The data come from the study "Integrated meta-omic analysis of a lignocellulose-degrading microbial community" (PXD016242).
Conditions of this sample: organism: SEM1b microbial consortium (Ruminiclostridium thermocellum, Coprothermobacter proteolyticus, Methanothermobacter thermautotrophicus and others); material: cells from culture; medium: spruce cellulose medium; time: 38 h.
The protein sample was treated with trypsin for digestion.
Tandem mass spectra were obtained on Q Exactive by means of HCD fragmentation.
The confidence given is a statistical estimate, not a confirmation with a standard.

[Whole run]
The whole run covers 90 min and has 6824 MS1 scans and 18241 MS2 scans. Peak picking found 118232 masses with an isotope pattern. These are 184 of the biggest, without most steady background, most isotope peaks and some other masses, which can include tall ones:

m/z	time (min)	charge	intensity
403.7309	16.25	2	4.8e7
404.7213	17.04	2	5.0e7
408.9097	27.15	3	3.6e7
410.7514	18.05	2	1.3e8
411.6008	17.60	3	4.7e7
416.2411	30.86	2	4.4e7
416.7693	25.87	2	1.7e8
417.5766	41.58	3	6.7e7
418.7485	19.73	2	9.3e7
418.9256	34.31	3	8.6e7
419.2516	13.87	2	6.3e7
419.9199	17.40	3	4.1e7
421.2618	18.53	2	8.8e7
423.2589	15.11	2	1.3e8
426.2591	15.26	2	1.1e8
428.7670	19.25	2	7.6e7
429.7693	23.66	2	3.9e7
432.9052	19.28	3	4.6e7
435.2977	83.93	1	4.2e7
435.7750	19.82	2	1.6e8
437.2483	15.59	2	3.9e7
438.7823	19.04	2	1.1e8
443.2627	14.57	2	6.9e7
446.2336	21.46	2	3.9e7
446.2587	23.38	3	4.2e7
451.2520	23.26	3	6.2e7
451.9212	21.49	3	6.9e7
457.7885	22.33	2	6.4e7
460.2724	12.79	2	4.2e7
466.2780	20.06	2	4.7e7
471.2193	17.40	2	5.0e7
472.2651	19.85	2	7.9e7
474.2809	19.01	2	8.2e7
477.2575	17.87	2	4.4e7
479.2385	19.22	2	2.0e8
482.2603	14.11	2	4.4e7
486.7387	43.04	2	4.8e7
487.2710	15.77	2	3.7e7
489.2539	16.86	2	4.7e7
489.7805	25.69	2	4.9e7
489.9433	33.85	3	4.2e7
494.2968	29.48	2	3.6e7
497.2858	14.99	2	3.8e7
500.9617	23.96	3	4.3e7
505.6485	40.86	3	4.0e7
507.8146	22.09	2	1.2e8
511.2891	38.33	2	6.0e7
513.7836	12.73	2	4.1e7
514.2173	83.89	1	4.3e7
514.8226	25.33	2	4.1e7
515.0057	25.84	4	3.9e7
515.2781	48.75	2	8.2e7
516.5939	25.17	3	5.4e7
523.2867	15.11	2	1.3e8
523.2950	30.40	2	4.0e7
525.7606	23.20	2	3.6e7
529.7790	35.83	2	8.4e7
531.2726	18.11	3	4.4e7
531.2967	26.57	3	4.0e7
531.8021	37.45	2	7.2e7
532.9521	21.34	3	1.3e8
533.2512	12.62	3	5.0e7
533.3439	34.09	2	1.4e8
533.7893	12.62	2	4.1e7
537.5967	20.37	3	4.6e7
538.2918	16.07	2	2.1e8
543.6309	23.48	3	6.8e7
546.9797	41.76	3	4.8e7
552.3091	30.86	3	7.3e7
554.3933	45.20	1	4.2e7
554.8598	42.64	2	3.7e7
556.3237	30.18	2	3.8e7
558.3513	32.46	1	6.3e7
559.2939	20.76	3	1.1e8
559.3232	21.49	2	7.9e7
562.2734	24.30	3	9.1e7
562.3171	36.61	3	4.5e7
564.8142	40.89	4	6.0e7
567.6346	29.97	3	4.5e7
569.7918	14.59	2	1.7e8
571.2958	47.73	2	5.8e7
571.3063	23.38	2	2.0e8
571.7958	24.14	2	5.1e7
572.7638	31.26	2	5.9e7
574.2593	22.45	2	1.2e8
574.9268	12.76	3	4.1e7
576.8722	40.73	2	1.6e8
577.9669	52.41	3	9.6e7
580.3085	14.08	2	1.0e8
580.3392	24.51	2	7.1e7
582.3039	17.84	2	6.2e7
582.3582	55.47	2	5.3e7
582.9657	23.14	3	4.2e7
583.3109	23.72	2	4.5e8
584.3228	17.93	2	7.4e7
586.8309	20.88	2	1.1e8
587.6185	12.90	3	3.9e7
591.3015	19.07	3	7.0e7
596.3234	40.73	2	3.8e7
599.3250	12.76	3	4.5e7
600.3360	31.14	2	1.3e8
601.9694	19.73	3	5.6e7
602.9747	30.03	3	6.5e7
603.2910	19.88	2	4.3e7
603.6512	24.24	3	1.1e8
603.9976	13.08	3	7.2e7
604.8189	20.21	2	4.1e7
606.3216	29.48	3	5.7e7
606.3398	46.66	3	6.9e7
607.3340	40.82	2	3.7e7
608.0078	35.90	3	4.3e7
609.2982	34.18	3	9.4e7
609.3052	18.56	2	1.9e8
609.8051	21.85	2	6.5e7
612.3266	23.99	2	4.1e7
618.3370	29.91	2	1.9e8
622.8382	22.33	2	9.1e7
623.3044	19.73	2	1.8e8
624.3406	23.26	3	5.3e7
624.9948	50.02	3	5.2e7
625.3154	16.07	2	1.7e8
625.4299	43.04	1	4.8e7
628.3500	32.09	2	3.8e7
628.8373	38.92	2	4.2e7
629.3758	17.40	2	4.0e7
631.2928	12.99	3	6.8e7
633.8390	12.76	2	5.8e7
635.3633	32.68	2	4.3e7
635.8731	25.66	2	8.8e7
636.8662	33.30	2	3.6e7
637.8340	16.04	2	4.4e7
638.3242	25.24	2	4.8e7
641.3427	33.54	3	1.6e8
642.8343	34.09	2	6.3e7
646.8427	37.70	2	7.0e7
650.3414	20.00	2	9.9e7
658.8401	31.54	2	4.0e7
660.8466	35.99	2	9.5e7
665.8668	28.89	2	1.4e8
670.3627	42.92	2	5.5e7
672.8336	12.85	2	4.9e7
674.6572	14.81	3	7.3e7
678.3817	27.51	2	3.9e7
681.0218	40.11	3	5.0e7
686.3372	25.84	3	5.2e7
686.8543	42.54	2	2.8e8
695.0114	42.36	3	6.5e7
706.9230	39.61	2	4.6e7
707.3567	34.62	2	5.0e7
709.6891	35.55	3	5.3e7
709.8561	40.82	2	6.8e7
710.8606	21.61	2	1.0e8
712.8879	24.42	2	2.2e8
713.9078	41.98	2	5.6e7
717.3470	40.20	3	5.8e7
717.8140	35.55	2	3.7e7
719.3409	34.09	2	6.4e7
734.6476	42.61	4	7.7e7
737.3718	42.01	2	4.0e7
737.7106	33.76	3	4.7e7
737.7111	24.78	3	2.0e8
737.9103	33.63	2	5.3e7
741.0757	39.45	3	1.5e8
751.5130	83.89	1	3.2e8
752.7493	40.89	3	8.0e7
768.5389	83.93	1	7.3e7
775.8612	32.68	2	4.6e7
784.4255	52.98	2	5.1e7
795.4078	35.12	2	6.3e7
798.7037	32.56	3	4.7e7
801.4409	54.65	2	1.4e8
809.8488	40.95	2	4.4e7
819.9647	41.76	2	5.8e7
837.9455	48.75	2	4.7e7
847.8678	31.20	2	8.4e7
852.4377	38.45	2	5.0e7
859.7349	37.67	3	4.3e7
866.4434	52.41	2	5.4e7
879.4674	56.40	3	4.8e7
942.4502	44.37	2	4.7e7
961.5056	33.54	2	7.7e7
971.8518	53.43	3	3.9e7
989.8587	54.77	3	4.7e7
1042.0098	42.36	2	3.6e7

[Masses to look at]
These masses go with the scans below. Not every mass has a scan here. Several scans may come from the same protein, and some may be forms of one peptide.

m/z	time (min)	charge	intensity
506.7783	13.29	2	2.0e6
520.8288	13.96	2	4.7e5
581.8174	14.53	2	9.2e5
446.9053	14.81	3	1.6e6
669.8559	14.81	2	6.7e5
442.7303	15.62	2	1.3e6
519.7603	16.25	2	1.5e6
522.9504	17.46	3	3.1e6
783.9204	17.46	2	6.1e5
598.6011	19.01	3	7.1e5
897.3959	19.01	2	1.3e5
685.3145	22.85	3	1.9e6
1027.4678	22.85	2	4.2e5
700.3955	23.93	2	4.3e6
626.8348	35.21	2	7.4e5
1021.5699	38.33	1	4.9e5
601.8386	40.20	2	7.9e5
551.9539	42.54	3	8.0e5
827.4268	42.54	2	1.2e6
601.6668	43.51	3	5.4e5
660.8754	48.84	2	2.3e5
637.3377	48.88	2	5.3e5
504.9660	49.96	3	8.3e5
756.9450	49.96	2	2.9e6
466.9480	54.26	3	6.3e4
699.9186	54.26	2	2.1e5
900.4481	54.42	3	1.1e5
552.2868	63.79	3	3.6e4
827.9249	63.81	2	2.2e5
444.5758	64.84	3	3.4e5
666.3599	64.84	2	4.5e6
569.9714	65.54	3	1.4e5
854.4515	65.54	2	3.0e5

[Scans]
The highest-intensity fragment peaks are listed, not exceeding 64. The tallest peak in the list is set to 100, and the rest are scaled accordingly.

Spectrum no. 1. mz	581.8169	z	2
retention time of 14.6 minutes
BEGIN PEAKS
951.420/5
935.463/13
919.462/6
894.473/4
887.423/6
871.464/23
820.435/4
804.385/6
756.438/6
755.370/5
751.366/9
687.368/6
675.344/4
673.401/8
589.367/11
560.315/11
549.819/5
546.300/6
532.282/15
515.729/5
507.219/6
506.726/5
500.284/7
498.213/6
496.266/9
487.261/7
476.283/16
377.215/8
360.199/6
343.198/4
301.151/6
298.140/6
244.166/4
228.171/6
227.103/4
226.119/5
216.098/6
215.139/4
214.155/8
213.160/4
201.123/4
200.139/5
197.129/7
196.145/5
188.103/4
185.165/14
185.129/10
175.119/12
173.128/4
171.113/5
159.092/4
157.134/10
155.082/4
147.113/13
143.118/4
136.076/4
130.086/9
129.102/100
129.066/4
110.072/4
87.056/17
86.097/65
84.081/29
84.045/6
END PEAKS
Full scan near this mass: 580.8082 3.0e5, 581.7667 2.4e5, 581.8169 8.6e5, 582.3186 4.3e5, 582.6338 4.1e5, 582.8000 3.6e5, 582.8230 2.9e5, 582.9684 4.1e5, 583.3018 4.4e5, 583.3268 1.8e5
Peptide matches: {"VKDM(ox)LSLANR": "95%"}
Protein: Toxic anion resistance family protein (Cst_c05840, L7VM90, Thermoclostridium stercorarium)
Fragment matches: {"175.119": "y1", "360.199": "y3", "560.315": "y5", "673.401": "y6", "820.435": "y7", "935.463": "y8", "532.282": "y9^2", "228.171": "b2", "343.198": "b3", "756.438": "y7-64", "871.464": "y8-64", "500.284": "y9-64^2", "549.819": "precursor-64^2", "84.081": "immonium K-17", "86.097": "immonium L/I", "87.056": "immonium N"}

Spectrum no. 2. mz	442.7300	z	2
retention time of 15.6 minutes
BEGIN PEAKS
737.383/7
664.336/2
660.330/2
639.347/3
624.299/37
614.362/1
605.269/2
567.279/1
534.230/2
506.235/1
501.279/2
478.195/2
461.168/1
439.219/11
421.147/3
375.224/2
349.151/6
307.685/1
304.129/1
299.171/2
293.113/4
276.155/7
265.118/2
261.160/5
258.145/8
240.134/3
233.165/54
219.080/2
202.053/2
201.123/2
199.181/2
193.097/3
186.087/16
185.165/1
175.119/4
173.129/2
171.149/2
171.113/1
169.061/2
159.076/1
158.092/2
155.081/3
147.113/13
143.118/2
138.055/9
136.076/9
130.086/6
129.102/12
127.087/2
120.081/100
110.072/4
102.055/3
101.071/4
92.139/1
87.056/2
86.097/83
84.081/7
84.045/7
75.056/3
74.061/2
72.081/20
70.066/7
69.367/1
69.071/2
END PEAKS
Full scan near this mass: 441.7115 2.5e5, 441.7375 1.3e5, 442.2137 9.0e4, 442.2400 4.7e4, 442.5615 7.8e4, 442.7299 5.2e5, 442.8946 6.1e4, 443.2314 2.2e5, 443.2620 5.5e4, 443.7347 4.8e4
Peptide matches: {"FIGQYEK": "95%"}
Protein: Toxic anion resistance family protein (Cst_c05840, L7VM90, Thermoclostridium stercorarium)
Fragment matches: {"147.113": "y1", "276.155": "y2", "439.219": "y3", "567.279": "y4", "624.299": "y5", "737.383": "y6", "261.160": "b2", "129.102": "y1-18", "130.086": "y1-17", "258.145": "y2-18", "233.165": "a2", "143.118": "int. IG-28", "158.092": "int. GQ-28", "171.113": "int. IG", "186.087": "int. GQ", "265.118": "int. YE-28", "293.113": "int. YE", "299.171": "int. IGQ", "349.151": "int. GQY", "478.195": "int. GQYE", "84.045": "immonium E-18", "84.081": "immonium K-17", "86.097": "immonium L/I", "101.071": "immonium Q", "102.055": "immonium E", "120.081": "immonium F", "136.076": "immonium Y"}

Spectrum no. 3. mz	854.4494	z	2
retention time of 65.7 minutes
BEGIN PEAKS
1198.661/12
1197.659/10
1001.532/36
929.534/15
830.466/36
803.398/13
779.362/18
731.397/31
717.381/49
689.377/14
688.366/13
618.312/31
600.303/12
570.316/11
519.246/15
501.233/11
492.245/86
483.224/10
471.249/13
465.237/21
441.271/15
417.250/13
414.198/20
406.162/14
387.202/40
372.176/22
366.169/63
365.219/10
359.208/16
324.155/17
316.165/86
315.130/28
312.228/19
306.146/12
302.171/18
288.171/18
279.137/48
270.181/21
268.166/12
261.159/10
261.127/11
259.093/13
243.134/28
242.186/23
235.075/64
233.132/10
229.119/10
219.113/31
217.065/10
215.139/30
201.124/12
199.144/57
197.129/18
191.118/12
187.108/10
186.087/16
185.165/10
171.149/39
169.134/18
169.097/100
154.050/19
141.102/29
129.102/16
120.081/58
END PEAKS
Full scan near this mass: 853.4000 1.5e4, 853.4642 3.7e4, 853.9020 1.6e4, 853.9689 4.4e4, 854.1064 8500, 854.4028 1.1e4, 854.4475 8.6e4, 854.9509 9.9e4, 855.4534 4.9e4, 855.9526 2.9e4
Peptide matches: {"VVIEEFLVGQEVSM(ox)L": "99%"}
Protein: Phosphoribosylamine--glycine ligase (purD, A3DEU8, Acetivibrio thermocellus)
Fragment matches: {"279.137": "y2", "366.169": "y3", "465.237": "y4", "779.362": "y7", "199.144": "b2", "312.228": "b3", "441.271": "b4", "570.316": "b5", "717.381": "b6", "830.466": "b7", "929.534": "b8", "215.139": "y2-64", "261.127": "y2-18", "302.171": "y3-64", "171.149": "a2", "270.181": "int. LVG", "315.130": "int. GQE", "372.176": "int. IEE", "406.162": "int. EEF", "414.198": "int. VGQE", "417.250": "int. FLVG", "519.246": "int. IEEF", "120.081": "immonium F"}

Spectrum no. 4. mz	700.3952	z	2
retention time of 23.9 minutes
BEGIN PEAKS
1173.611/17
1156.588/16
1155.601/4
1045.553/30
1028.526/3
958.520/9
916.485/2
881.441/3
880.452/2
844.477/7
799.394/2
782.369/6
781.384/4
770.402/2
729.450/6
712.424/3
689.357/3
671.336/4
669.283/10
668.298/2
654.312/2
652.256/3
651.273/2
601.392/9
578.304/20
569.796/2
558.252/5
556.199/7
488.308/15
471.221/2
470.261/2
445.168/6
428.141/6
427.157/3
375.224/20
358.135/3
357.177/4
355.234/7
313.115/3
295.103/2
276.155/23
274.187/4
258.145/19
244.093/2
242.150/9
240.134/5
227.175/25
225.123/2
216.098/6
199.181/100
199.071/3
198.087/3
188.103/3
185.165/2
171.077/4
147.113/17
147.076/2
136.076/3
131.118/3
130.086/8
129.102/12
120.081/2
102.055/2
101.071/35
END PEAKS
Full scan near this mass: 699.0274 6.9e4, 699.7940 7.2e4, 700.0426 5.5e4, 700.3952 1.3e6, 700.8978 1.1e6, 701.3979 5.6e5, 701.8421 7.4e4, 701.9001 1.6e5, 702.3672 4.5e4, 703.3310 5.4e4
Peptide matches: unassigned

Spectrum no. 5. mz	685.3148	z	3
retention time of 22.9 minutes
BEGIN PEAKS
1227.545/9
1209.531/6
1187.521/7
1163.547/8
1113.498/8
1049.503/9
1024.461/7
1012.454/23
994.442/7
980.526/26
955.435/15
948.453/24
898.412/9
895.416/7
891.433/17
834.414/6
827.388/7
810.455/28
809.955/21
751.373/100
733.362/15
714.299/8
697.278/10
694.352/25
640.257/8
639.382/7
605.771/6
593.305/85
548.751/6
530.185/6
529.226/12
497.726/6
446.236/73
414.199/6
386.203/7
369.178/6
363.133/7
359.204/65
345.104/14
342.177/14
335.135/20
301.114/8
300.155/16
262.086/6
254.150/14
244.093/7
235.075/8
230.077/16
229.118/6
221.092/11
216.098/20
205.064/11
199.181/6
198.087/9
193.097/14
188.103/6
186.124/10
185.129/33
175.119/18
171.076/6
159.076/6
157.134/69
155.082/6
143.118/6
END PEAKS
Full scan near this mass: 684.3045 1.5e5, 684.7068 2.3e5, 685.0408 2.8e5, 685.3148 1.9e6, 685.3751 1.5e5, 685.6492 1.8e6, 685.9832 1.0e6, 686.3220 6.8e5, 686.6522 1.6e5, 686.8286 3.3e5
Peptide matches: {"ALDNDQGLNTGGM(ox)GTFSPSR": "99%"}
Protein: Phosphoribosylamine--glycine ligase (purD, A3DEU8, Acetivibrio thermocellus)
Fragment matches: {"175.119": "y1", "359.204": "y3", "446.236": "y4", "593.305": "y5", "694.352": "y6", "751.373": "y7", "898.412": "y8", "955.435": "y9", "1012.454": "y10", "1113.498": "y11", "1227.545": "y12", "185.129": "b2", "300.155": "b3", "414.199": "b4", "529.226": "b5", "714.299": "b7", "827.388": "b8", "342.177": "y3-17", "733.362": "y7-18", "834.414": "y8-64", "891.433": "y9-64", "948.453": "y10-64", "994.442": "y10-18", "497.726": "y10-18^2", "1049.503": "y11-64", "1163.547": "y12-64", "1209.531": "y12-18", "640.257": "b6-17", "697.278": "b7-17", "1024.461": "b10-18", "157.134": "a2", "386.203": "a4", "159.076": "int. TG", "188.103": "int. NT-28", "198.087": "int. NT-18", "205.064": "int. GM(ox)", "216.098": "int. NT", "229.118": "int. LD", "230.077": "int. DN", "244.093": "int. DQ", "262.086": "int. GGM(ox)", "301.114": "int. DQG", "345.104": "int. DND", "363.133": "int. TGGM(ox)"}

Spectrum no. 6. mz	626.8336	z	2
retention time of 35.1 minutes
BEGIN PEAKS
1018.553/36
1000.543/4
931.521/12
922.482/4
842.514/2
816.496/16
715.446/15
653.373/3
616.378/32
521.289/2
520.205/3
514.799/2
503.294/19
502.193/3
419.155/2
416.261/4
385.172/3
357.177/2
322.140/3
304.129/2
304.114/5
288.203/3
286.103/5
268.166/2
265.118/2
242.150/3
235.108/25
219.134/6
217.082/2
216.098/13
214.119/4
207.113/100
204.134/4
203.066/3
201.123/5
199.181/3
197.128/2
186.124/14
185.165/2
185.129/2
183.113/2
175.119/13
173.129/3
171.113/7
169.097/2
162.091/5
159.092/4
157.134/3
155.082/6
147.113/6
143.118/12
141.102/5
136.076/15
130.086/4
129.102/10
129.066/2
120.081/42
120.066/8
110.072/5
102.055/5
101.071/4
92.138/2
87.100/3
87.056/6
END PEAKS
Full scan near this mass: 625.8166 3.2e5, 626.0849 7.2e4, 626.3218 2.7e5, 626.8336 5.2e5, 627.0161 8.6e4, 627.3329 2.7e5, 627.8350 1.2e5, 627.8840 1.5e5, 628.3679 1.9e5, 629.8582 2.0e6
Peptide matches: {"SFSDTVLSQIR": "99%"}
Protein: Toxic anion resistance family protein (Cst_c05840, L7VM90, Thermoclostridium stercorarium)
Fragment matches: {"175.119": "y1", "288.203": "y2", "416.261": "y3", "503.294": "y4", "616.378": "y5", "715.446": "y6", "816.496": "y7", "931.521": "y8", "1018.553": "y9", "235.108": "b2", "322.140": "b3", "1000.543": "y9-18", "304.129": "b3-18", "419.155": "b4-18", "520.205": "b5-18", "207.113": "a2", "173.129": "int. TV-28", "183.113": "int. TV-18", "201.123": "int. TV", "203.066": "int. SD", "216.098": "int. SQ", "217.082": "int. DT", "242.150": "int. QI", "286.103": "int. SDT-18", "304.114": "int. SDT", "101.071": "immonium Q", "120.081": "immonium F"}

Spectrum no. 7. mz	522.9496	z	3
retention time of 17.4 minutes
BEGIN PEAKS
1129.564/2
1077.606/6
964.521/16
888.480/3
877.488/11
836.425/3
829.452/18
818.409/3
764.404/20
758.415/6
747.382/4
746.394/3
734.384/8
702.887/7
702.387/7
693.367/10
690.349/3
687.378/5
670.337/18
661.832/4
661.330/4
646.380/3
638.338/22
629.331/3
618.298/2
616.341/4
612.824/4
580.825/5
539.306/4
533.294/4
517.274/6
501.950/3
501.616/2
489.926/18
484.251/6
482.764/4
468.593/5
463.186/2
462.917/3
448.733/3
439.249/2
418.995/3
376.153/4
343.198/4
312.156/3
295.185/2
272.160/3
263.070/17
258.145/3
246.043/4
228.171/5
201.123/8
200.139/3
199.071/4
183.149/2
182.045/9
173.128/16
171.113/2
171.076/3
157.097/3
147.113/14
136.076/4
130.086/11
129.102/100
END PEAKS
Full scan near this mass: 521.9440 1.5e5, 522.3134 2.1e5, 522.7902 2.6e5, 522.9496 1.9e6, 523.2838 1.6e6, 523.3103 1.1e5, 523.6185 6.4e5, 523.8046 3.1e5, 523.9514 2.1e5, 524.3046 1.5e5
Compared with scan 1, this peptide measures about 404.21 Da heavier. The peaks in common include that scan's b2 and b3. Shifted by that mass, divided by the ion's charge: scan 1's y3 to 764.404 (y6 here), y5 to 964.521 (y8 here), y6 to 1077.606 (y9 here), y9^2 to 734.384 (y12^2 here).
Peptide matches: {"VKDM(ox)LSLANRFEK": "99%"}
Protein: Toxic anion resistance family protein (Cst_c05840, L7VM90, Thermoclostridium stercorarium)
Fragment matches: {"147.113": "y1", "693.367": "y5", "764.404": "y6", "877.488": "y7", "439.249": "y7^2", "964.521": "y8", "482.764": "y8^2", "1077.606": "y9", "539.306": "y9^2", "612.824": "y10^2", "670.337": "y11^2", "734.384": "y12^2", "489.926": "y12^3", "228.171": "b2", "343.198": "b3", "690.349": "b6", "129.102": "y1-18", "130.086": "y1-17", "258.145": "y2-18", "746.394": "y6-18", "747.382": "y6-17", "580.825": "y10-64^2", "638.338": "y11-64^2", "661.330": "y11-18^2", "702.387": "y12-64^2", "501.616": "precursor-64^3", "517.274": "precursor-17^3", "272.160": "int. SLA", "376.153": "int. DM(ox)L", "463.186": "int. DM(ox)LS", "501.950": "precursor-64^3 isotope", "661.832": "y11-18^2 isotope", "702.887": "y12-64^2 isotope"}

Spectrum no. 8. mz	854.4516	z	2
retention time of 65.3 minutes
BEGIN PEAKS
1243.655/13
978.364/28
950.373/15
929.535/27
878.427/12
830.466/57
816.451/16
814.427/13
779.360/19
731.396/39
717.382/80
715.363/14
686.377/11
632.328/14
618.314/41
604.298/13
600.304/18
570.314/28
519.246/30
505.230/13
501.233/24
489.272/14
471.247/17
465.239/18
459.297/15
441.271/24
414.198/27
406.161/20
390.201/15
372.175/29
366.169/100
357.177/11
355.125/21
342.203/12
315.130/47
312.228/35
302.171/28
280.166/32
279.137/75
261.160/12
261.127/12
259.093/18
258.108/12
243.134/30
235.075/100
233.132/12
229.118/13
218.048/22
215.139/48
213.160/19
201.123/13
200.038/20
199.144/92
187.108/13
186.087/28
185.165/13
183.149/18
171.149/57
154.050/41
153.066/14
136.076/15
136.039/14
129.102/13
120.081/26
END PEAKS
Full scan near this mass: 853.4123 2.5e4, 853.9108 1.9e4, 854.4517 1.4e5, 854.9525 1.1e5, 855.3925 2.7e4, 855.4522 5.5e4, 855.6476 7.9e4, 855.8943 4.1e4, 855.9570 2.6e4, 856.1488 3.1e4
Same precursor as scan 3 and at about the same time. The peaks in common include scan 3's b5, b6, b7, b8, y2, y3, y4 and y7.
Peptide matches: {"VVIEEFLVGQEVSM(ox)L": "99%"}
Protein: Phosphoribosylamine--glycine ligase (purD, A3DEU8, Acetivibrio thermocellus)
Fragment matches: {"279.137": "y2", "366.169": "y3", "465.239": "y4", "779.360": "y7", "878.427": "y8", "199.144": "b2", "312.228": "b3", "441.271": "b4", "570.314": "b5", "717.382": "b6", "830.466": "b7", "929.535": "b8", "1243.655": "b11", "215.139": "y2-64", "261.127": "y2-18", "302.171": "y3-64", "715.363": "y7-64", "814.427": "y8-64", "171.149": "a2", "315.130": "int. GQE", "342.203": "int. VIE", "357.177": "int. QEV", "372.175": "int. IEE", "390.201": "int. EFL", "406.161": "int. EEF", "414.198": "int. VGQE", "471.247": "int. VIEE", "489.272": "int. EFLV", "519.246": "int. IEEF", "120.081": "immonium F"}

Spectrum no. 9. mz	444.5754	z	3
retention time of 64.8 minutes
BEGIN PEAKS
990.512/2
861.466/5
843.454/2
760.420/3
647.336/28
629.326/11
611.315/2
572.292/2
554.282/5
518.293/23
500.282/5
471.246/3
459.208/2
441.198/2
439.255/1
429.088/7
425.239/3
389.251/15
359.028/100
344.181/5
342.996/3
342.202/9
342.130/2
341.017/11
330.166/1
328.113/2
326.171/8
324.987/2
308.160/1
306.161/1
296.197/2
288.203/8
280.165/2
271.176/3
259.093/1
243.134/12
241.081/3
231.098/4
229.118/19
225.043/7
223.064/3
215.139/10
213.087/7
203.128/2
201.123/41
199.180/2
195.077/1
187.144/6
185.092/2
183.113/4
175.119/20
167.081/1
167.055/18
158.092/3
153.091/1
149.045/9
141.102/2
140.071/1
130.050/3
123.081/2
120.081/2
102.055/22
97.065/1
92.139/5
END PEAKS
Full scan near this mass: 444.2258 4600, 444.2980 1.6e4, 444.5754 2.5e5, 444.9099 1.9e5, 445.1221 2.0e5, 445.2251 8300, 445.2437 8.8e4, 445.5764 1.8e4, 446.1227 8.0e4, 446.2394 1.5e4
Peptide matches: {"DLIETIEETLR": "99%"}
Protein: Toxic anion resistance family protein (Cst_c05840, L7VM90, Thermoclostridium stercorarium)
Fragment matches: {"175.119": "y1", "288.203": "y2", "389.251": "y3", "518.293": "y4", "647.336": "y5", "760.420": "y6", "861.466": "y7", "990.512": "y8", "229.118": "b2", "342.202": "b3", "471.246": "b4", "572.292": "b5", "158.092": "y1-17", "271.176": "y2-17", "500.282": "y4-18", "629.326": "y5-18", "843.454": "y7-18", "554.282": "b5-18", "201.123": "a2", "187.144": "int. TI-28", "213.087": "int. ET-18", "215.139": "int. TI", "231.098": "int. ET", "241.081": "int. EE-18", "243.134": "int. IE", "259.093": "int. EE", "326.171": "int. IET-18", "344.181": "int. IET", "102.055": "immonium E"}

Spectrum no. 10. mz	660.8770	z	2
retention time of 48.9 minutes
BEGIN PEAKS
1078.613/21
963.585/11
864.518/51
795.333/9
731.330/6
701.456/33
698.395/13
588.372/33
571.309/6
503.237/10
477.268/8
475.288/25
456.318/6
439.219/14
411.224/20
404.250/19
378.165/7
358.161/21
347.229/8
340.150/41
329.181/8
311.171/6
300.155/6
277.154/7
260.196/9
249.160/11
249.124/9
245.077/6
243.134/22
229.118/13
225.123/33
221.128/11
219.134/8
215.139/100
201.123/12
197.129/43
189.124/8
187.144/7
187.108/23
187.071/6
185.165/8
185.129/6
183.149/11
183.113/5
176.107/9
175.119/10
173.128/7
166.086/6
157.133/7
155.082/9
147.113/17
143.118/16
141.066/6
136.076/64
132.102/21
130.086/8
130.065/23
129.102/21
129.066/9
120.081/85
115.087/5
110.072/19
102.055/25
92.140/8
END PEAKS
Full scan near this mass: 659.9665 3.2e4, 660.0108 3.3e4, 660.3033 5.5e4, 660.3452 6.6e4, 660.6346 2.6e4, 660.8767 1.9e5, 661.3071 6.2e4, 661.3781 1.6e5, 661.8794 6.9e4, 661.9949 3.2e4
Peptide matches: {"ELDVYILAGSLK": "99%"}
Protein: Toxic anion resistance family protein (Cst_c05840, L7VM90, Thermoclostridium stercorarium)
Fragment matches: {"147.113": "y1", "260.196": "y2", "347.229": "y3", "404.250": "y4", "475.288": "y5", "588.372": "y6", "701.456": "y7", "864.518": "y8", "963.585": "y9", "1078.613": "y10", "243.134": "b2", "358.161": "b3", "129.102": "y1-18", "130.086": "y1-17", "225.123": "b2-18", "340.150": "b3-18", "439.219": "b4-18", "102.055": "a1", "215.139": "a2", "129.066": "int. AG", "157.133": "int. LA-28", "173.128": "int. SL-28", "183.113": "int. SL-18", "185.129": "int. LA", "201.123": "int. SL", "229.118": "int. LD", "249.160": "int. YI-28", "277.154": "int. YI", "329.181": "int. LAGS", "378.165": "int. DVY", "136.076": "immonium Y"}

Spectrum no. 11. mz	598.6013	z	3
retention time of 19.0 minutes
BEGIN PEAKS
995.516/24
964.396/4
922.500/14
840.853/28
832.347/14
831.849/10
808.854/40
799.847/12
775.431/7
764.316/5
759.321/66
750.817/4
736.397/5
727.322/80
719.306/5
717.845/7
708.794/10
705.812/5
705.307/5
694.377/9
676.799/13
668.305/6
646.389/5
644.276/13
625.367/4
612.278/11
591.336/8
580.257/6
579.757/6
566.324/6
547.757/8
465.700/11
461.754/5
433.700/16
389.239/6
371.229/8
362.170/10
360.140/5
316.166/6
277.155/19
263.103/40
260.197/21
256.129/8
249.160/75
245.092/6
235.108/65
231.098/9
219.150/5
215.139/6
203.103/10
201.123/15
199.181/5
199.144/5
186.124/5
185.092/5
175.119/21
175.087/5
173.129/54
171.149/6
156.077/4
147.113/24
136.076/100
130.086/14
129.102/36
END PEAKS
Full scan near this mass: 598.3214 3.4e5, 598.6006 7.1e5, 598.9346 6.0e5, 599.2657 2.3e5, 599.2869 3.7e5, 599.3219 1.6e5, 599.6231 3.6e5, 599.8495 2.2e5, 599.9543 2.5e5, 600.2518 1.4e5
Peptide matches: {"IYTEEIDRYC(cam)M(ox)ER": "99%"}
Protein: Phosphoribosylamine--glycine ligase (purD, A3DEU8, Acetivibrio thermocellus)
Fragment matches: {"175.119": "y1", "465.700": "y6^2", "579.757": "y8^2", "644.276": "y9^2", "708.794": "y10^2", "759.321": "y11^2", "840.853": "y12^2", "277.155": "b2", "433.700": "y6-64^2", "547.757": "y8-64^2", "612.278": "y9-64^2", "676.799": "y10-64^2", "727.322": "y11-64^2", "808.854": "y12-64^2", "831.849": "y12-18^2", "832.347": "y12-17^2", "249.160": "a2", "360.140": "int. TEE", "136.076": "immonium Y", "580.257": "y8^2 isotope"}

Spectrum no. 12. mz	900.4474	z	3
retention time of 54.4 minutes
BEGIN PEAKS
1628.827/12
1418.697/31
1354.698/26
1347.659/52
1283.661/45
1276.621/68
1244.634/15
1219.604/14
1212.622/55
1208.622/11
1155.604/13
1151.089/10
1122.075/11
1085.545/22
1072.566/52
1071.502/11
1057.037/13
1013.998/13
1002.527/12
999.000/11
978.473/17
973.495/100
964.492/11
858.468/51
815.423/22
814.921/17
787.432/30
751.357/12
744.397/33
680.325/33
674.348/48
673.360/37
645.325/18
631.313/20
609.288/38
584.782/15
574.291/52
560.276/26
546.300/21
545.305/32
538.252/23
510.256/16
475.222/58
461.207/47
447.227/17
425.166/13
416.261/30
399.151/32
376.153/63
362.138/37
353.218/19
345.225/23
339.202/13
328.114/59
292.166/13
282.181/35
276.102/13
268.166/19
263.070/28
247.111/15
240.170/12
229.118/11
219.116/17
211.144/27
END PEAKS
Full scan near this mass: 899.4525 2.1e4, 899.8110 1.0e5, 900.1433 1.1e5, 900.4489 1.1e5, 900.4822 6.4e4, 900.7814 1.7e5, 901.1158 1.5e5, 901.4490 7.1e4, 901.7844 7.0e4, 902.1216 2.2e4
Peptide matches: {"IDM(ox)VVVAPDDPLAAGM(ox)VDALEEAGIR": "99%"}
Protein: Phosphoribosylamine--glycine ligase (purD, A3DEU8, Acetivibrio thermocellus)
Fragment matches: {"345.225": "y3", "416.261": "y4", "545.305": "y5", "674.348": "y6", "787.432": "y7", "858.468": "y8", "973.495": "y9", "1072.566": "y10", "1219.604": "y11", "1276.621": "y12", "1347.659": "y13", "1418.697": "y14", "1628.827": "y16", "814.921": "y16^2", "978.473": "y19^2", "1013.998": "y20^2", "229.118": "b2", "376.153": "b3", "475.222": "b4", "574.291": "b5", "673.360": "b6", "744.397": "b7", "1071.502": "b10", "1155.604": "y11-64", "1212.622": "y12-64", "1283.661": "y13-64", "1354.698": "y14-64", "447.227": "a4", "546.300": "a5", "211.144": "int. PL", "219.116": "int. M(ox)V-28", "247.111": "int. M(ox)V", "263.070": "int. DM(ox)", "268.166": "int. VAP", "276.102": "int. AGM(ox)", "282.181": "int. PLA", "328.114": "int. PDD", "353.218": "int. PLAA", "362.138": "int. DM(ox)V", "399.151": "int. APDD", "425.166": "int. PDDP", "461.207": "int. DM(ox)VV", "538.252": "int. PDDPL", "609.288": "int. PDDPLA", "815.423": "y16^2 isotope"}

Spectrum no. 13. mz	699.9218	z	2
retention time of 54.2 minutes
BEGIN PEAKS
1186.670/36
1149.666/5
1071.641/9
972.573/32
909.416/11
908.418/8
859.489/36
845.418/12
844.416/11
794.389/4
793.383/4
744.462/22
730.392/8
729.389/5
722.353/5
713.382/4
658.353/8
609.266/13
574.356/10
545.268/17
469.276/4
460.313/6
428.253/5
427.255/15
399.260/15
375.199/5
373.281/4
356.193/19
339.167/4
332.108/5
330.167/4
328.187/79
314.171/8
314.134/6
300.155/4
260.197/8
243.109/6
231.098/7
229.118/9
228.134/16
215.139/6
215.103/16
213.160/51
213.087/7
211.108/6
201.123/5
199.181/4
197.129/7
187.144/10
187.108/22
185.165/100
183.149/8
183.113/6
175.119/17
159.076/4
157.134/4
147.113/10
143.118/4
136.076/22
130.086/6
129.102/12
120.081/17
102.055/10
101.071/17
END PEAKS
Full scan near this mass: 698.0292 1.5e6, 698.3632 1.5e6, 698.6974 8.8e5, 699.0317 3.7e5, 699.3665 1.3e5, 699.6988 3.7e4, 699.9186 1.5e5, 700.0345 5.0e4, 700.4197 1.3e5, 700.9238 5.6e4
Peptide matches: {"IVDVIDGINSLIK": "90%"}
Protein: Gamma-glutamyl phosphate reductase (proA, A3DC22, Acetivibrio thermocellus)
Fragment matches: {"147.113": "y1", "260.197": "y2", "373.281": "y3", "460.313": "y4", "574.356": "y5", "744.462": "y7", "859.489": "y8", "972.573": "y9", "1071.641": "y10", "1186.670": "y11", "213.160": "b2", "328.187": "b3", "427.255": "b4", "129.102": "y1-18", "130.086": "y1-17", "185.165": "a2", "399.260": "a4", "183.113": "int. SL-18", "187.108": "int. VD-28", "201.123": "int. SL", "215.103": "int. VD", "228.134": "int. IN", "229.118": "int. ID", "314.171": "int. VDV", "428.253": "int. INSL"}

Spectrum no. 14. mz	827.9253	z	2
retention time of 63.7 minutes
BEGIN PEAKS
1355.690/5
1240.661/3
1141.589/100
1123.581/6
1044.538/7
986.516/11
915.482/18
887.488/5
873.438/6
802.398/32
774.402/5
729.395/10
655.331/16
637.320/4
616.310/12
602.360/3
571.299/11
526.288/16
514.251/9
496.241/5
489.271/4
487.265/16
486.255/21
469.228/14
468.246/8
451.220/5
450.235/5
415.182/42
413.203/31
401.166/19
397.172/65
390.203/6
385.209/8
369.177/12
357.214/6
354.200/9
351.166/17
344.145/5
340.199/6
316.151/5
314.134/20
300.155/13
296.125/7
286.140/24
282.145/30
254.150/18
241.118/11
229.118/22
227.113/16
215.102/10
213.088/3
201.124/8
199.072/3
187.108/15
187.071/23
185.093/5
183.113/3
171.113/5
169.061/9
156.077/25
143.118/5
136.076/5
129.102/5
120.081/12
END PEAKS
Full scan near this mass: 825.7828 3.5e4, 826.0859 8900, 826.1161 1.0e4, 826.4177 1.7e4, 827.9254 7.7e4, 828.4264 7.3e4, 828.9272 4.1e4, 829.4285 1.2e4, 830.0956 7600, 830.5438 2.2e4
Peptide matches: {"EGLDVPSEVIEFIAH": "99%"}
Protein: Chromosomal replication initiator protein DnaA (dnaA, B5Y6N7, Coprothermobacter proteolyticus)
Fragment matches: {"156.077": "y1", "227.113": "y2", "340.199": "y3", "487.265": "y4", "616.310": "y5", "729.395": "y6", "1044.538": "y9", "1141.589": "y10", "571.299": "y10^2", "1240.661": "y11", "1355.690": "y12", "187.071": "b2", "300.155": "b3", "415.182": "b4", "514.251": "b5", "1123.581": "y10-18", "169.061": "b2-18", "282.145": "b3-18", "397.172": "b4-18", "496.241": "b5-18", "486.255": "a5", "143.118": "int. GL-28", "171.113": "int. GL", "185.093": "int. PS", "187.108": "int. DV-28", "201.124": "int. LD-28", "215.102": "int. DV", "229.118": "int. LD", "286.140": "int. GLD", "296.125": "int. PSE-18", "314.134": "int. PSE", "316.151": "int. SEV", "385.209": "int. GLDV", "390.203": "int. IEF", "413.203": "int. VPSE", "489.271": "int. VIEF", "526.288": "int. PSEVI", "655.331": "int. PSEVIE", "120.081": "immonium F"}

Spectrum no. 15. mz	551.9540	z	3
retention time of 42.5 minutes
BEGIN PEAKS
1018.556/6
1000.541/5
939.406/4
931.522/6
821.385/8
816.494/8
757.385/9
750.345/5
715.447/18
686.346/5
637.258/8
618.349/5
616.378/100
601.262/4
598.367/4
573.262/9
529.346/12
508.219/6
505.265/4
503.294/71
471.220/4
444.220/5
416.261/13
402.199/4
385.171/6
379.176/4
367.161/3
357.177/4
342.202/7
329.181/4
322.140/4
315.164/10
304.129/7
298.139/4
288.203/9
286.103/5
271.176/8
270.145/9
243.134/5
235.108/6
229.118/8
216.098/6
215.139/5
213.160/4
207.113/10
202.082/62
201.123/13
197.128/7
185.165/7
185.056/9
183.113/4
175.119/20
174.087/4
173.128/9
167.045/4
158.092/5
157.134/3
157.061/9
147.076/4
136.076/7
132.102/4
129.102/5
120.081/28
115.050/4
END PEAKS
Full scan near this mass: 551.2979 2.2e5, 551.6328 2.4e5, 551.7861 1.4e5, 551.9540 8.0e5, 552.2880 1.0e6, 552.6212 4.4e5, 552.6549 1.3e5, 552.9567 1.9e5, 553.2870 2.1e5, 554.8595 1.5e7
Relative to scan 6, this peptide measures about 401.19 Da heavier. The peaks in common include scan 6's y2, y3, y4, y5, y6, y7, y8 and y9.
Peptide matches: {"SNISSFSDTVLSQIR": "99%"}
Protein: Toxic anion resistance family protein (Cst_c05840, L7VM90, Thermoclostridium stercorarium)
Fragment matches: {"175.119": "y1", "288.203": "y2", "416.261": "y3", "503.294": "y4", "616.378": "y5", "715.447": "y6", "816.494": "y7", "931.522": "y8", "1018.556": "y9", "202.082": "b2", "315.164": "b3", "402.199": "b4", "939.406": "b9", "158.092": "y1-17", "271.176": "y2-17", "598.367": "y5-18", "1000.541": "y9-18", "185.056": "b2-17", "298.139": "b3-17", "385.171": "b4-17", "471.220": "b5-18", "174.087": "a2", "173.128": "int. IS-28", "183.113": "int. IS-18", "185.165": "int. VL-28", "201.123": "int. IS", "207.113": "int. SF-28", "213.160": "int. VL", "216.098": "int. SQ", "235.108": "int. SF", "304.129": "int. SSF-18", "322.140": "int. SSF", "329.181": "int. LSQ", "120.081": "immonium F"}

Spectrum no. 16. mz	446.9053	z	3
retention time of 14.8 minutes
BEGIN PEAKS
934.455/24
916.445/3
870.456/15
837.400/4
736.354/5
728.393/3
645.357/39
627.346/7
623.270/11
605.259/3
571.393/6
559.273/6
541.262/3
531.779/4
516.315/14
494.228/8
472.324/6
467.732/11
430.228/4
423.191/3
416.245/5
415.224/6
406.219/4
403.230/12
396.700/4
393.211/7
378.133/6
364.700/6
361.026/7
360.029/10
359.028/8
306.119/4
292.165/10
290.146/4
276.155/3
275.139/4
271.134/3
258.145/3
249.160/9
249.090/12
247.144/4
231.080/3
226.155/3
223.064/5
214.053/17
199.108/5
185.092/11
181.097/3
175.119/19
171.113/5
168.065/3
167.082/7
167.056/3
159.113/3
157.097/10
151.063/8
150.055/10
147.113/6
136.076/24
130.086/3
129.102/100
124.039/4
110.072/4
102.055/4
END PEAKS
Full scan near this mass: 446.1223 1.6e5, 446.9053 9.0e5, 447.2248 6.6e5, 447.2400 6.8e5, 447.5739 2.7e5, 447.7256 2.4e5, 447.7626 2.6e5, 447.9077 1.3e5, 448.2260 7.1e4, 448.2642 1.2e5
Peptide matches: {"IYKPTIEAM(ox)EK": "99%"}
Protein: Phosphoribosylamine--glycine ligase (purD, A3DEU8, Acetivibrio thermocellus)
Fragment matches: {"147.113": "y1", "276.155": "y2", "423.191": "y3", "494.228": "y4", "623.270": "y5", "736.354": "y6", "837.400": "y7", "934.455": "y8", "467.732": "y8^2", "531.779": "y9^2", "129.102": "y1-18", "130.086": "y1-17", "258.145": "y2-18", "430.228": "y4-64", "559.273": "y5-64", "605.259": "y5-18", "870.456": "y8-64", "916.445": "y8-18", "249.160": "a2", "102.055": "immonium E", "136.076": "immonium Y"}

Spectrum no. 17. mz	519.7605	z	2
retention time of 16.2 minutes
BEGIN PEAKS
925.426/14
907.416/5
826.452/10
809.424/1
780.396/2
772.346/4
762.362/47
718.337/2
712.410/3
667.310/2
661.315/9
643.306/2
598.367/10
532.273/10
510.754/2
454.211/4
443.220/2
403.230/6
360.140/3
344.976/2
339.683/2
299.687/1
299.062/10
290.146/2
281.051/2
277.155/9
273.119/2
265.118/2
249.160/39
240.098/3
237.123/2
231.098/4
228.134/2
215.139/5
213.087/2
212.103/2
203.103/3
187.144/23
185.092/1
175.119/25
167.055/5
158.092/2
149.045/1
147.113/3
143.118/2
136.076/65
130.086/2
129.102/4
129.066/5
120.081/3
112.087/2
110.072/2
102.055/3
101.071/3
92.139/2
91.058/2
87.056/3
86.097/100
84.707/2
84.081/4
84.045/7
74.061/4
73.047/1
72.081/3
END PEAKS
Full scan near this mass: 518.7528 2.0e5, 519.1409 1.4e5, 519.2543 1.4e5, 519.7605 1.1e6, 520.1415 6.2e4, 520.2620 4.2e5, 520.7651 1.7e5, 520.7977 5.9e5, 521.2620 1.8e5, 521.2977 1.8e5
Peptide matches: {"IYTEEIDR": "99%"}
Protein: Phosphoribosylamine--glycine ligase (purD, A3DEU8, Acetivibrio thermocellus)
Fragment matches: {"175.119": "y1", "290.146": "y2", "403.230": "y3", "532.273": "y4", "661.315": "y5", "762.362": "y6", "925.426": "y7", "277.155": "b2", "158.092": "y1-17", "273.119": "y2-17", "643.306": "y5-18", "907.416": "y7-18", "454.211": "y7-18^2", "249.160": "a2", "510.754": "precursor-18^2", "203.103": "int. TE-28", "213.087": "int. TE-18", "231.098": "int. TE", "237.123": "int. YT-28", "265.118": "int. YT", "360.140": "int. TEE", "74.061": "immonium T", "84.045": "immonium E-18", "86.097": "immonium L/I", "102.055": "immonium E", "112.087": "immonium R-17", "136.076": "immonium Y"}

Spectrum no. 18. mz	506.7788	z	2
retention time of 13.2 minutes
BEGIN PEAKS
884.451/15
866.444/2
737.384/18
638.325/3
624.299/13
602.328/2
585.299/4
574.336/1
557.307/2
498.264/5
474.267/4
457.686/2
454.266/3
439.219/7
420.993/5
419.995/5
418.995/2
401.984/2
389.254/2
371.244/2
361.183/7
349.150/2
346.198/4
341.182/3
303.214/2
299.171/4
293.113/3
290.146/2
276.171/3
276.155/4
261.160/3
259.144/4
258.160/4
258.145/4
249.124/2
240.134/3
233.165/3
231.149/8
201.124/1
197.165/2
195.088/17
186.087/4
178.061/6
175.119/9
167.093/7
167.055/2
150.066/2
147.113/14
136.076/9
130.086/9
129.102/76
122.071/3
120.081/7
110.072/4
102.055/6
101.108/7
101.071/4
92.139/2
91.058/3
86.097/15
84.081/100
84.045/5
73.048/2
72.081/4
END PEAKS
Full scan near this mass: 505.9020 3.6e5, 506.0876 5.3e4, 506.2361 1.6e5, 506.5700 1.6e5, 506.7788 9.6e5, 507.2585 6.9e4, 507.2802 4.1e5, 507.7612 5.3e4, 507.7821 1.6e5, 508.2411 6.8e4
Against scan 2, this peptide measures about 128.10 Da heavier. Recurring here: scan 2's y1, y2, y3 and y5. Shifted by that mass: scan 2's b2 to 389.254 (b3 here).
Peptide matches: {"KFIGQYEK": "99%"}
Protein: Toxic anion resistance family protein (Cst_c05840, L7VM90, Thermoclostridium stercorarium)
Fragment matches: {"147.113": "y1", "276.155": "y2", "439.219": "y3", "624.299": "y5", "884.451": "y7", "276.171": "b2", "389.254": "b3", "574.336": "b5", "866.444": "b7", "129.102": "y1-18", "130.086": "y1-17", "258.145": "y2-18", "258.160": "b2-18", "259.144": "b2-17", "371.244": "b3-18", "557.307": "b5-17", "101.108": "a1", "498.264": "precursor-17^2", "299.171": "int. IGQ", "349.150": "int. GQY", "84.045": "immonium E-18", "84.081": "immonium K-17", "86.097": "immonium L/I", "101.071": "immonium Q", "102.055": "immonium E", "120.081": "immonium F", "136.076": "immonium Y"}

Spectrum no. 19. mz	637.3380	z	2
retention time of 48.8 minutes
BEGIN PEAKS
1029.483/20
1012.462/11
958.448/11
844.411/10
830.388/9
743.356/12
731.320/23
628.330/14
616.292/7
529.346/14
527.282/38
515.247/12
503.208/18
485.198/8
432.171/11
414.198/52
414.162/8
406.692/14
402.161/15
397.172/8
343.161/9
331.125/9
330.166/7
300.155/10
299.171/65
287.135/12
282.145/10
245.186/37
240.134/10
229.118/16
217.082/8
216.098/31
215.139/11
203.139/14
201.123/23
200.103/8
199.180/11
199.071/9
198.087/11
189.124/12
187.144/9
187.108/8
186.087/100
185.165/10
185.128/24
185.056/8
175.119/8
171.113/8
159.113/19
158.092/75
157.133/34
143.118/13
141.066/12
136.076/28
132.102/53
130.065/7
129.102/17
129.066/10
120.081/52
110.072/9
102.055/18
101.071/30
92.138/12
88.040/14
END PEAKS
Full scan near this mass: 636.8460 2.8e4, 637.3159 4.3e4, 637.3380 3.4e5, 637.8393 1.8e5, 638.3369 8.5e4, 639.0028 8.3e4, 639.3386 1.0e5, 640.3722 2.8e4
Peptide matches: {"NAIDITDSQAIL": "99%"}
Protein: Toxic anion resistance family protein (Cst_c05840, L7VM90, Thermoclostridium stercorarium)
Fragment matches: {"132.102": "y1", "245.186": "y2", "186.087": "b2", "299.171": "b3", "414.198": "b4", "527.282": "b5", "628.330": "b6", "743.356": "b7", "830.388": "b8", "958.448": "b9", "1029.483": "b10", "282.145": "b3-17", "397.172": "b4-17", "1012.462": "b10-17", "158.092": "a2", "157.133": "int. AI-28", "185.128": "int. AI", "187.144": "int. IT-28", "198.087": "int. SQ-18", "199.071": "int. TD-18", "200.103": "int. QA", "201.123": "int. ID-28", "215.139": "int. IT", "216.098": "int. SQ", "217.082": "int. TD", "229.118": "int. ID", "287.135": "int. SQA", "300.155": "int. AID", "330.166": "int. DIT", "331.125": "int. DSQ", "402.161": "int. DSQA", "432.171": "int. TDSQ", "88.040": "immonium D", "101.071": "immonium Q"}

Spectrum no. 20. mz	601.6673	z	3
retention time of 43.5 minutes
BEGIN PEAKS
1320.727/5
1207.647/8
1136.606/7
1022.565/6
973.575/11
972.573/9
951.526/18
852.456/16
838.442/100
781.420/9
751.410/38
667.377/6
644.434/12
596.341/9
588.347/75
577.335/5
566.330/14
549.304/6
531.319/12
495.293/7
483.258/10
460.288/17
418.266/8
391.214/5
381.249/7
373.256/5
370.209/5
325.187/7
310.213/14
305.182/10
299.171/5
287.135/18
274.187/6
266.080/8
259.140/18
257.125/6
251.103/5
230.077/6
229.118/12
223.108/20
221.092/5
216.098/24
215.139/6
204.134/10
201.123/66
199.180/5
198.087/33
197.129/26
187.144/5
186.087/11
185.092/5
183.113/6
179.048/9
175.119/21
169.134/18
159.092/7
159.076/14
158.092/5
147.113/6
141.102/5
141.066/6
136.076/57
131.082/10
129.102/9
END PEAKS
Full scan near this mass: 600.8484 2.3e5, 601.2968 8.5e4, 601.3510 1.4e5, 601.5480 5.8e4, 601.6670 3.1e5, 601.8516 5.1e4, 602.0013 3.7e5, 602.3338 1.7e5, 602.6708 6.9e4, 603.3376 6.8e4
Peptide matches: no confident match

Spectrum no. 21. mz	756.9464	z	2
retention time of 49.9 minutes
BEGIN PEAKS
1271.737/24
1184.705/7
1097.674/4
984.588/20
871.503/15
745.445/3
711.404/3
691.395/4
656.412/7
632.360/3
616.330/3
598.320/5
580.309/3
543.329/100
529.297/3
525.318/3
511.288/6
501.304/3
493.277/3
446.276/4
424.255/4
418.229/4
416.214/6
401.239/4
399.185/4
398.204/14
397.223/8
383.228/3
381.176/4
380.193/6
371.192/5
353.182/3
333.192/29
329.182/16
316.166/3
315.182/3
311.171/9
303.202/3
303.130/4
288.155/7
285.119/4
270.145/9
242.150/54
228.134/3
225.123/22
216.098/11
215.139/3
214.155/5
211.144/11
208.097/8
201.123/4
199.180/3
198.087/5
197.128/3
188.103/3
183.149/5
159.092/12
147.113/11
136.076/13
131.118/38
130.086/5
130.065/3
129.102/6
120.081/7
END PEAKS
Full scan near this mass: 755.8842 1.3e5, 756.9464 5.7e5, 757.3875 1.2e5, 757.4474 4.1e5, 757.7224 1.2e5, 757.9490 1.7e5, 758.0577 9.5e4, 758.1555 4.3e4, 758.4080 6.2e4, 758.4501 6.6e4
Peptide matches: {"IQSSILNTIPLWK": "99%"}
Protein: Toxic anion resistance family protein (Cst_c05840, L7VM90, Thermoclostridium stercorarium)
Fragment matches: {"147.113": "y1", "333.192": "y2", "446.276": "y3", "543.329": "y4", "656.412": "y5", "871.503": "y7", "984.588": "y8", "1097.674": "y9", "1184.705": "y10", "1271.737": "y11", "242.150": "b2", "329.182": "b3", "416.214": "b4", "529.297": "b5", "129.102": "y1-18", "130.086": "y1-17", "315.182": "y2-18", "316.166": "y2-17", "525.318": "y4-18", "691.395": "y12-18^2", "225.123": "b2-17", "311.171": "b3-18", "398.204": "b4-18", "399.185": "b4-17", "511.288": "b5-18", "214.155": "a2", "501.304": "a5", "183.149": "int. IP-28", "188.103": "int. QS-28", "197.128": "int. TI-18", "198.087": "int. QS-18", "201.123": "int. SI", "211.144": "int. IP", "215.139": "int. TI", "216.098": "int. QS", "228.134": "int. LN", "270.145": "int. SSI-18", "285.119": "int. QSS-18", "288.155": "int. SSI", "303.130": "int. QSS", "397.223": "int. PLW", "401.239": "int. SSIL", "159.092": "immonium W"}

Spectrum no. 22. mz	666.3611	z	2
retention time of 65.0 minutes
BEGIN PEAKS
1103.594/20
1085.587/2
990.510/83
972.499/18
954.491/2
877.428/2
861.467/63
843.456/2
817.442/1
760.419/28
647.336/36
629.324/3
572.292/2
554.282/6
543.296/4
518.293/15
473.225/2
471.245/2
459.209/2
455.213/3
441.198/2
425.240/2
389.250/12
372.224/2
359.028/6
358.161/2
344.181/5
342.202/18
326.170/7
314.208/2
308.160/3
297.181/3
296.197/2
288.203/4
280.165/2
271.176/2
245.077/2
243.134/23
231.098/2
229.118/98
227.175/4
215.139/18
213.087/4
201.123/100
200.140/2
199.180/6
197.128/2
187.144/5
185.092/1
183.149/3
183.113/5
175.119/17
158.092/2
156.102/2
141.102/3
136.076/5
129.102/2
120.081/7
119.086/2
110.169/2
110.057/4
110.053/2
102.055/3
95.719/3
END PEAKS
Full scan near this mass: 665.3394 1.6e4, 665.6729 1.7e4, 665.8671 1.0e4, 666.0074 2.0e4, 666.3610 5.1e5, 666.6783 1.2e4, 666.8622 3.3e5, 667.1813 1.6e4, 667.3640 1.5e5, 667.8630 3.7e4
The same neutral mass as scan 9, at another charge and at about the same time. The peaks in common include scan 9's y1, y2, y3, y4, y5, y6, y7 and y8.
Peptide matches: {"DLIETIEETLR": "99%"}
Protein: Toxic anion resistance family protein (Cst_c05840, L7VM90, Thermoclostridium stercorarium)
Fragment matches: {"175.119": "y1", "288.203": "y2", "389.250": "y3", "518.293": "y4", "647.336": "y5", "760.419": "y6", "861.467": "y7", "990.510": "y8", "1103.594": "y9", "229.118": "b2", "342.202": "b3", "471.245": "b4", "572.292": "b5", "158.092": "y1-17", "271.176": "y2-17", "372.224": "y3-17", "629.324": "y5-18", "843.456": "y7-18", "972.499": "y8-18", "1085.587": "y9-18", "543.296": "y9-18^2", "554.282": "b5-18", "201.123": "a2", "314.208": "a3", "187.144": "int. TI-28", "197.128": "int. TI-18", "199.180": "int. LI-28", "213.087": "int. ET-18", "215.139": "int. TI", "227.175": "int. LI", "231.098": "int. ET", "243.134": "int. IE", "326.170": "int. IET-18", "344.181": "int. IET", "473.225": "int. ETIE", "102.055": "immonium E"}

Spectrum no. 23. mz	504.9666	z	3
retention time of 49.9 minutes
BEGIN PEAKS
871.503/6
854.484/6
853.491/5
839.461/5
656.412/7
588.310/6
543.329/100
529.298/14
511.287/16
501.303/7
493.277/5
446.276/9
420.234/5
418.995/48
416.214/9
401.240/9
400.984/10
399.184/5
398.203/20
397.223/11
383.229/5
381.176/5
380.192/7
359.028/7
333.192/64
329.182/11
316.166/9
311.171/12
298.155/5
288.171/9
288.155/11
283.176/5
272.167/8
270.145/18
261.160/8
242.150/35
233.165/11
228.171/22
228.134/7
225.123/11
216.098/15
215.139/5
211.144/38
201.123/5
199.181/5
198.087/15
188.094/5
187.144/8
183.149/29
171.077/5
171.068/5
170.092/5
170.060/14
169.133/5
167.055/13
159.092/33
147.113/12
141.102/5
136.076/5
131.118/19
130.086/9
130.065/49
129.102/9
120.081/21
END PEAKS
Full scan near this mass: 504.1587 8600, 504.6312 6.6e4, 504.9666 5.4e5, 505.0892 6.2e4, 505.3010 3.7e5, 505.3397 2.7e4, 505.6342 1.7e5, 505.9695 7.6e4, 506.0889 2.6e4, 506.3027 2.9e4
The same neutral mass as scan 21, at another charge and at about the same time. Recurring here: scan 21's b4, b5, y1, y2, y3, y4, y5 and y7.
Peptide matches: {"IQSSILNTIPLWK": "99%"}
Protein: Toxic anion resistance family protein (Cst_c05840, L7VM90, Thermoclostridium stercorarium)
Fragment matches: {"147.113": "y1", "333.192": "y2", "446.276": "y3", "543.329": "y4", "272.167": "y4^2", "656.412": "y5", "871.503": "y7", "242.150": "b2", "329.182": "b3", "416.214": "b4", "529.298": "b5", "129.102": "y1-18", "130.086": "y1-17", "316.166": "y2-17", "853.491": "y7-18", "854.484": "y7-17", "225.123": "b2-17", "311.171": "b3-18", "398.203": "b4-18", "399.184": "b4-17", "511.287": "b5-18", "839.461": "b8-18", "501.303": "a5", "183.149": "int. IP-28", "187.144": "int. TI-28", "198.087": "int. QS-18", "201.123": "int. SI", "211.144": "int. IP", "215.139": "int. TI", "216.098": "int. QS", "228.134": "int. LN", "270.145": "int. SSI-18", "288.155": "int. SSI", "397.223": "int. PLW", "401.240": "int. SSIL", "159.092": "immonium W"}

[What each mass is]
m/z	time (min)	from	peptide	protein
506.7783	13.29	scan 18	KFIGQYEK	Toxic anion resistance family protein (L7VM90)
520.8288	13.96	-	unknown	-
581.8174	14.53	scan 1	VKDM(ox)LSLANR	Toxic anion resistance family protein (L7VM90)
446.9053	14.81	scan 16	IYKPTIEAM(ox)EK	purD
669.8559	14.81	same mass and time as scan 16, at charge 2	IYKPTIEAM(ox)EK	purD
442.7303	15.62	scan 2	FIGQYEK	Toxic anion resistance family protein (L7VM90)
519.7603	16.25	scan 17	IYTEEIDR	purD
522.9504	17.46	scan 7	VKDM(ox)LSLANRFEK	Toxic anion resistance family protein (L7VM90)
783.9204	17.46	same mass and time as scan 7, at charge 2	VKDM(ox)LSLANRFEK	Toxic anion resistance family protein (L7VM90)
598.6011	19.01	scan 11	IYTEEIDRYC(cam)M(ox)ER	purD
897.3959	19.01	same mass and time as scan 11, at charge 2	IYTEEIDRYC(cam)M(ox)ER	purD
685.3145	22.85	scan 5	ALDNDQGLNTGGM(ox)GTFSPSR	purD
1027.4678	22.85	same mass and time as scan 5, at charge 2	ALDNDQGLNTGGM(ox)GTFSPSR	purD
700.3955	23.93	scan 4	unknown	-
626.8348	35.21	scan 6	SFSDTVLSQIR	Toxic anion resistance family protein (L7VM90)
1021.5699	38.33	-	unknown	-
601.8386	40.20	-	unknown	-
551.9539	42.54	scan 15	SNISSFSDTVLSQIR	Toxic anion resistance family protein (L7VM90)
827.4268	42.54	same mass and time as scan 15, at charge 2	SNISSFSDTVLSQIR	Toxic anion resistance family protein (L7VM90)
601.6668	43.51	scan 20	unknown	-
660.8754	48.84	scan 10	ELDVYILAGSLK	Toxic anion resistance family protein (L7VM90)
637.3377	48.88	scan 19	NAIDITDSQAIL	Toxic anion resistance family protein (L7VM90)
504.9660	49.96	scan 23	IQSSILNTIPLWK	Toxic anion resistance family protein (L7VM90)
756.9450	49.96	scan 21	IQSSILNTIPLWK	Toxic anion resistance family protein (L7VM90)
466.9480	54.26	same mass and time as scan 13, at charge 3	IVDVIDGINSLIK	proA
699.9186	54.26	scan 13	IVDVIDGINSLIK	proA
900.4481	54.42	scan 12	IDM(ox)VVVAPDDPLAAGM(ox)VDALEEAGIR	purD
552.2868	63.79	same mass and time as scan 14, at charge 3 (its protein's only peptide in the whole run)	EGLDVPSEVIEFIAH	dnaA (rests on one peptide)
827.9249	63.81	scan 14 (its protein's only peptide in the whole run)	EGLDVPSEVIEFIAH	dnaA (rests on one peptide)
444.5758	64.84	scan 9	DLIETIEETLR	Toxic anion resistance family protein (L7VM90)
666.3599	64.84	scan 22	DLIETIEETLR	Toxic anion resistance family protein (L7VM90)
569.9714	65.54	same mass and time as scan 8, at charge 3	VVIEEFLVGQEVSM(ox)L	purD
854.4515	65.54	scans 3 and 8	VVIEEFLVGQEVSM(ox)L	purD

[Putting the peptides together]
- Scans 1, 2, 6, 7, 9, 10, 15, 18, 19, 21, 22 and 23: 10 peptides of Toxic anion resistance family protein (Cst_c05840, L7VM90, Thermoclostridium stercorarium). These scans cover residues 42-53, 61-75, 121-128, 167-178, 206-218, 251-263 and 327-337 of its 370 residues.
- Scans 3, 5, 8, 11, 12, 16 and 17: 6 peptides of Phosphoribosylamine--glycine ligase (purD, A3DEU8, Acetivibrio thermocellus). These scans cover residues 63-88, 182-196 and 216-259 of its 419 residues.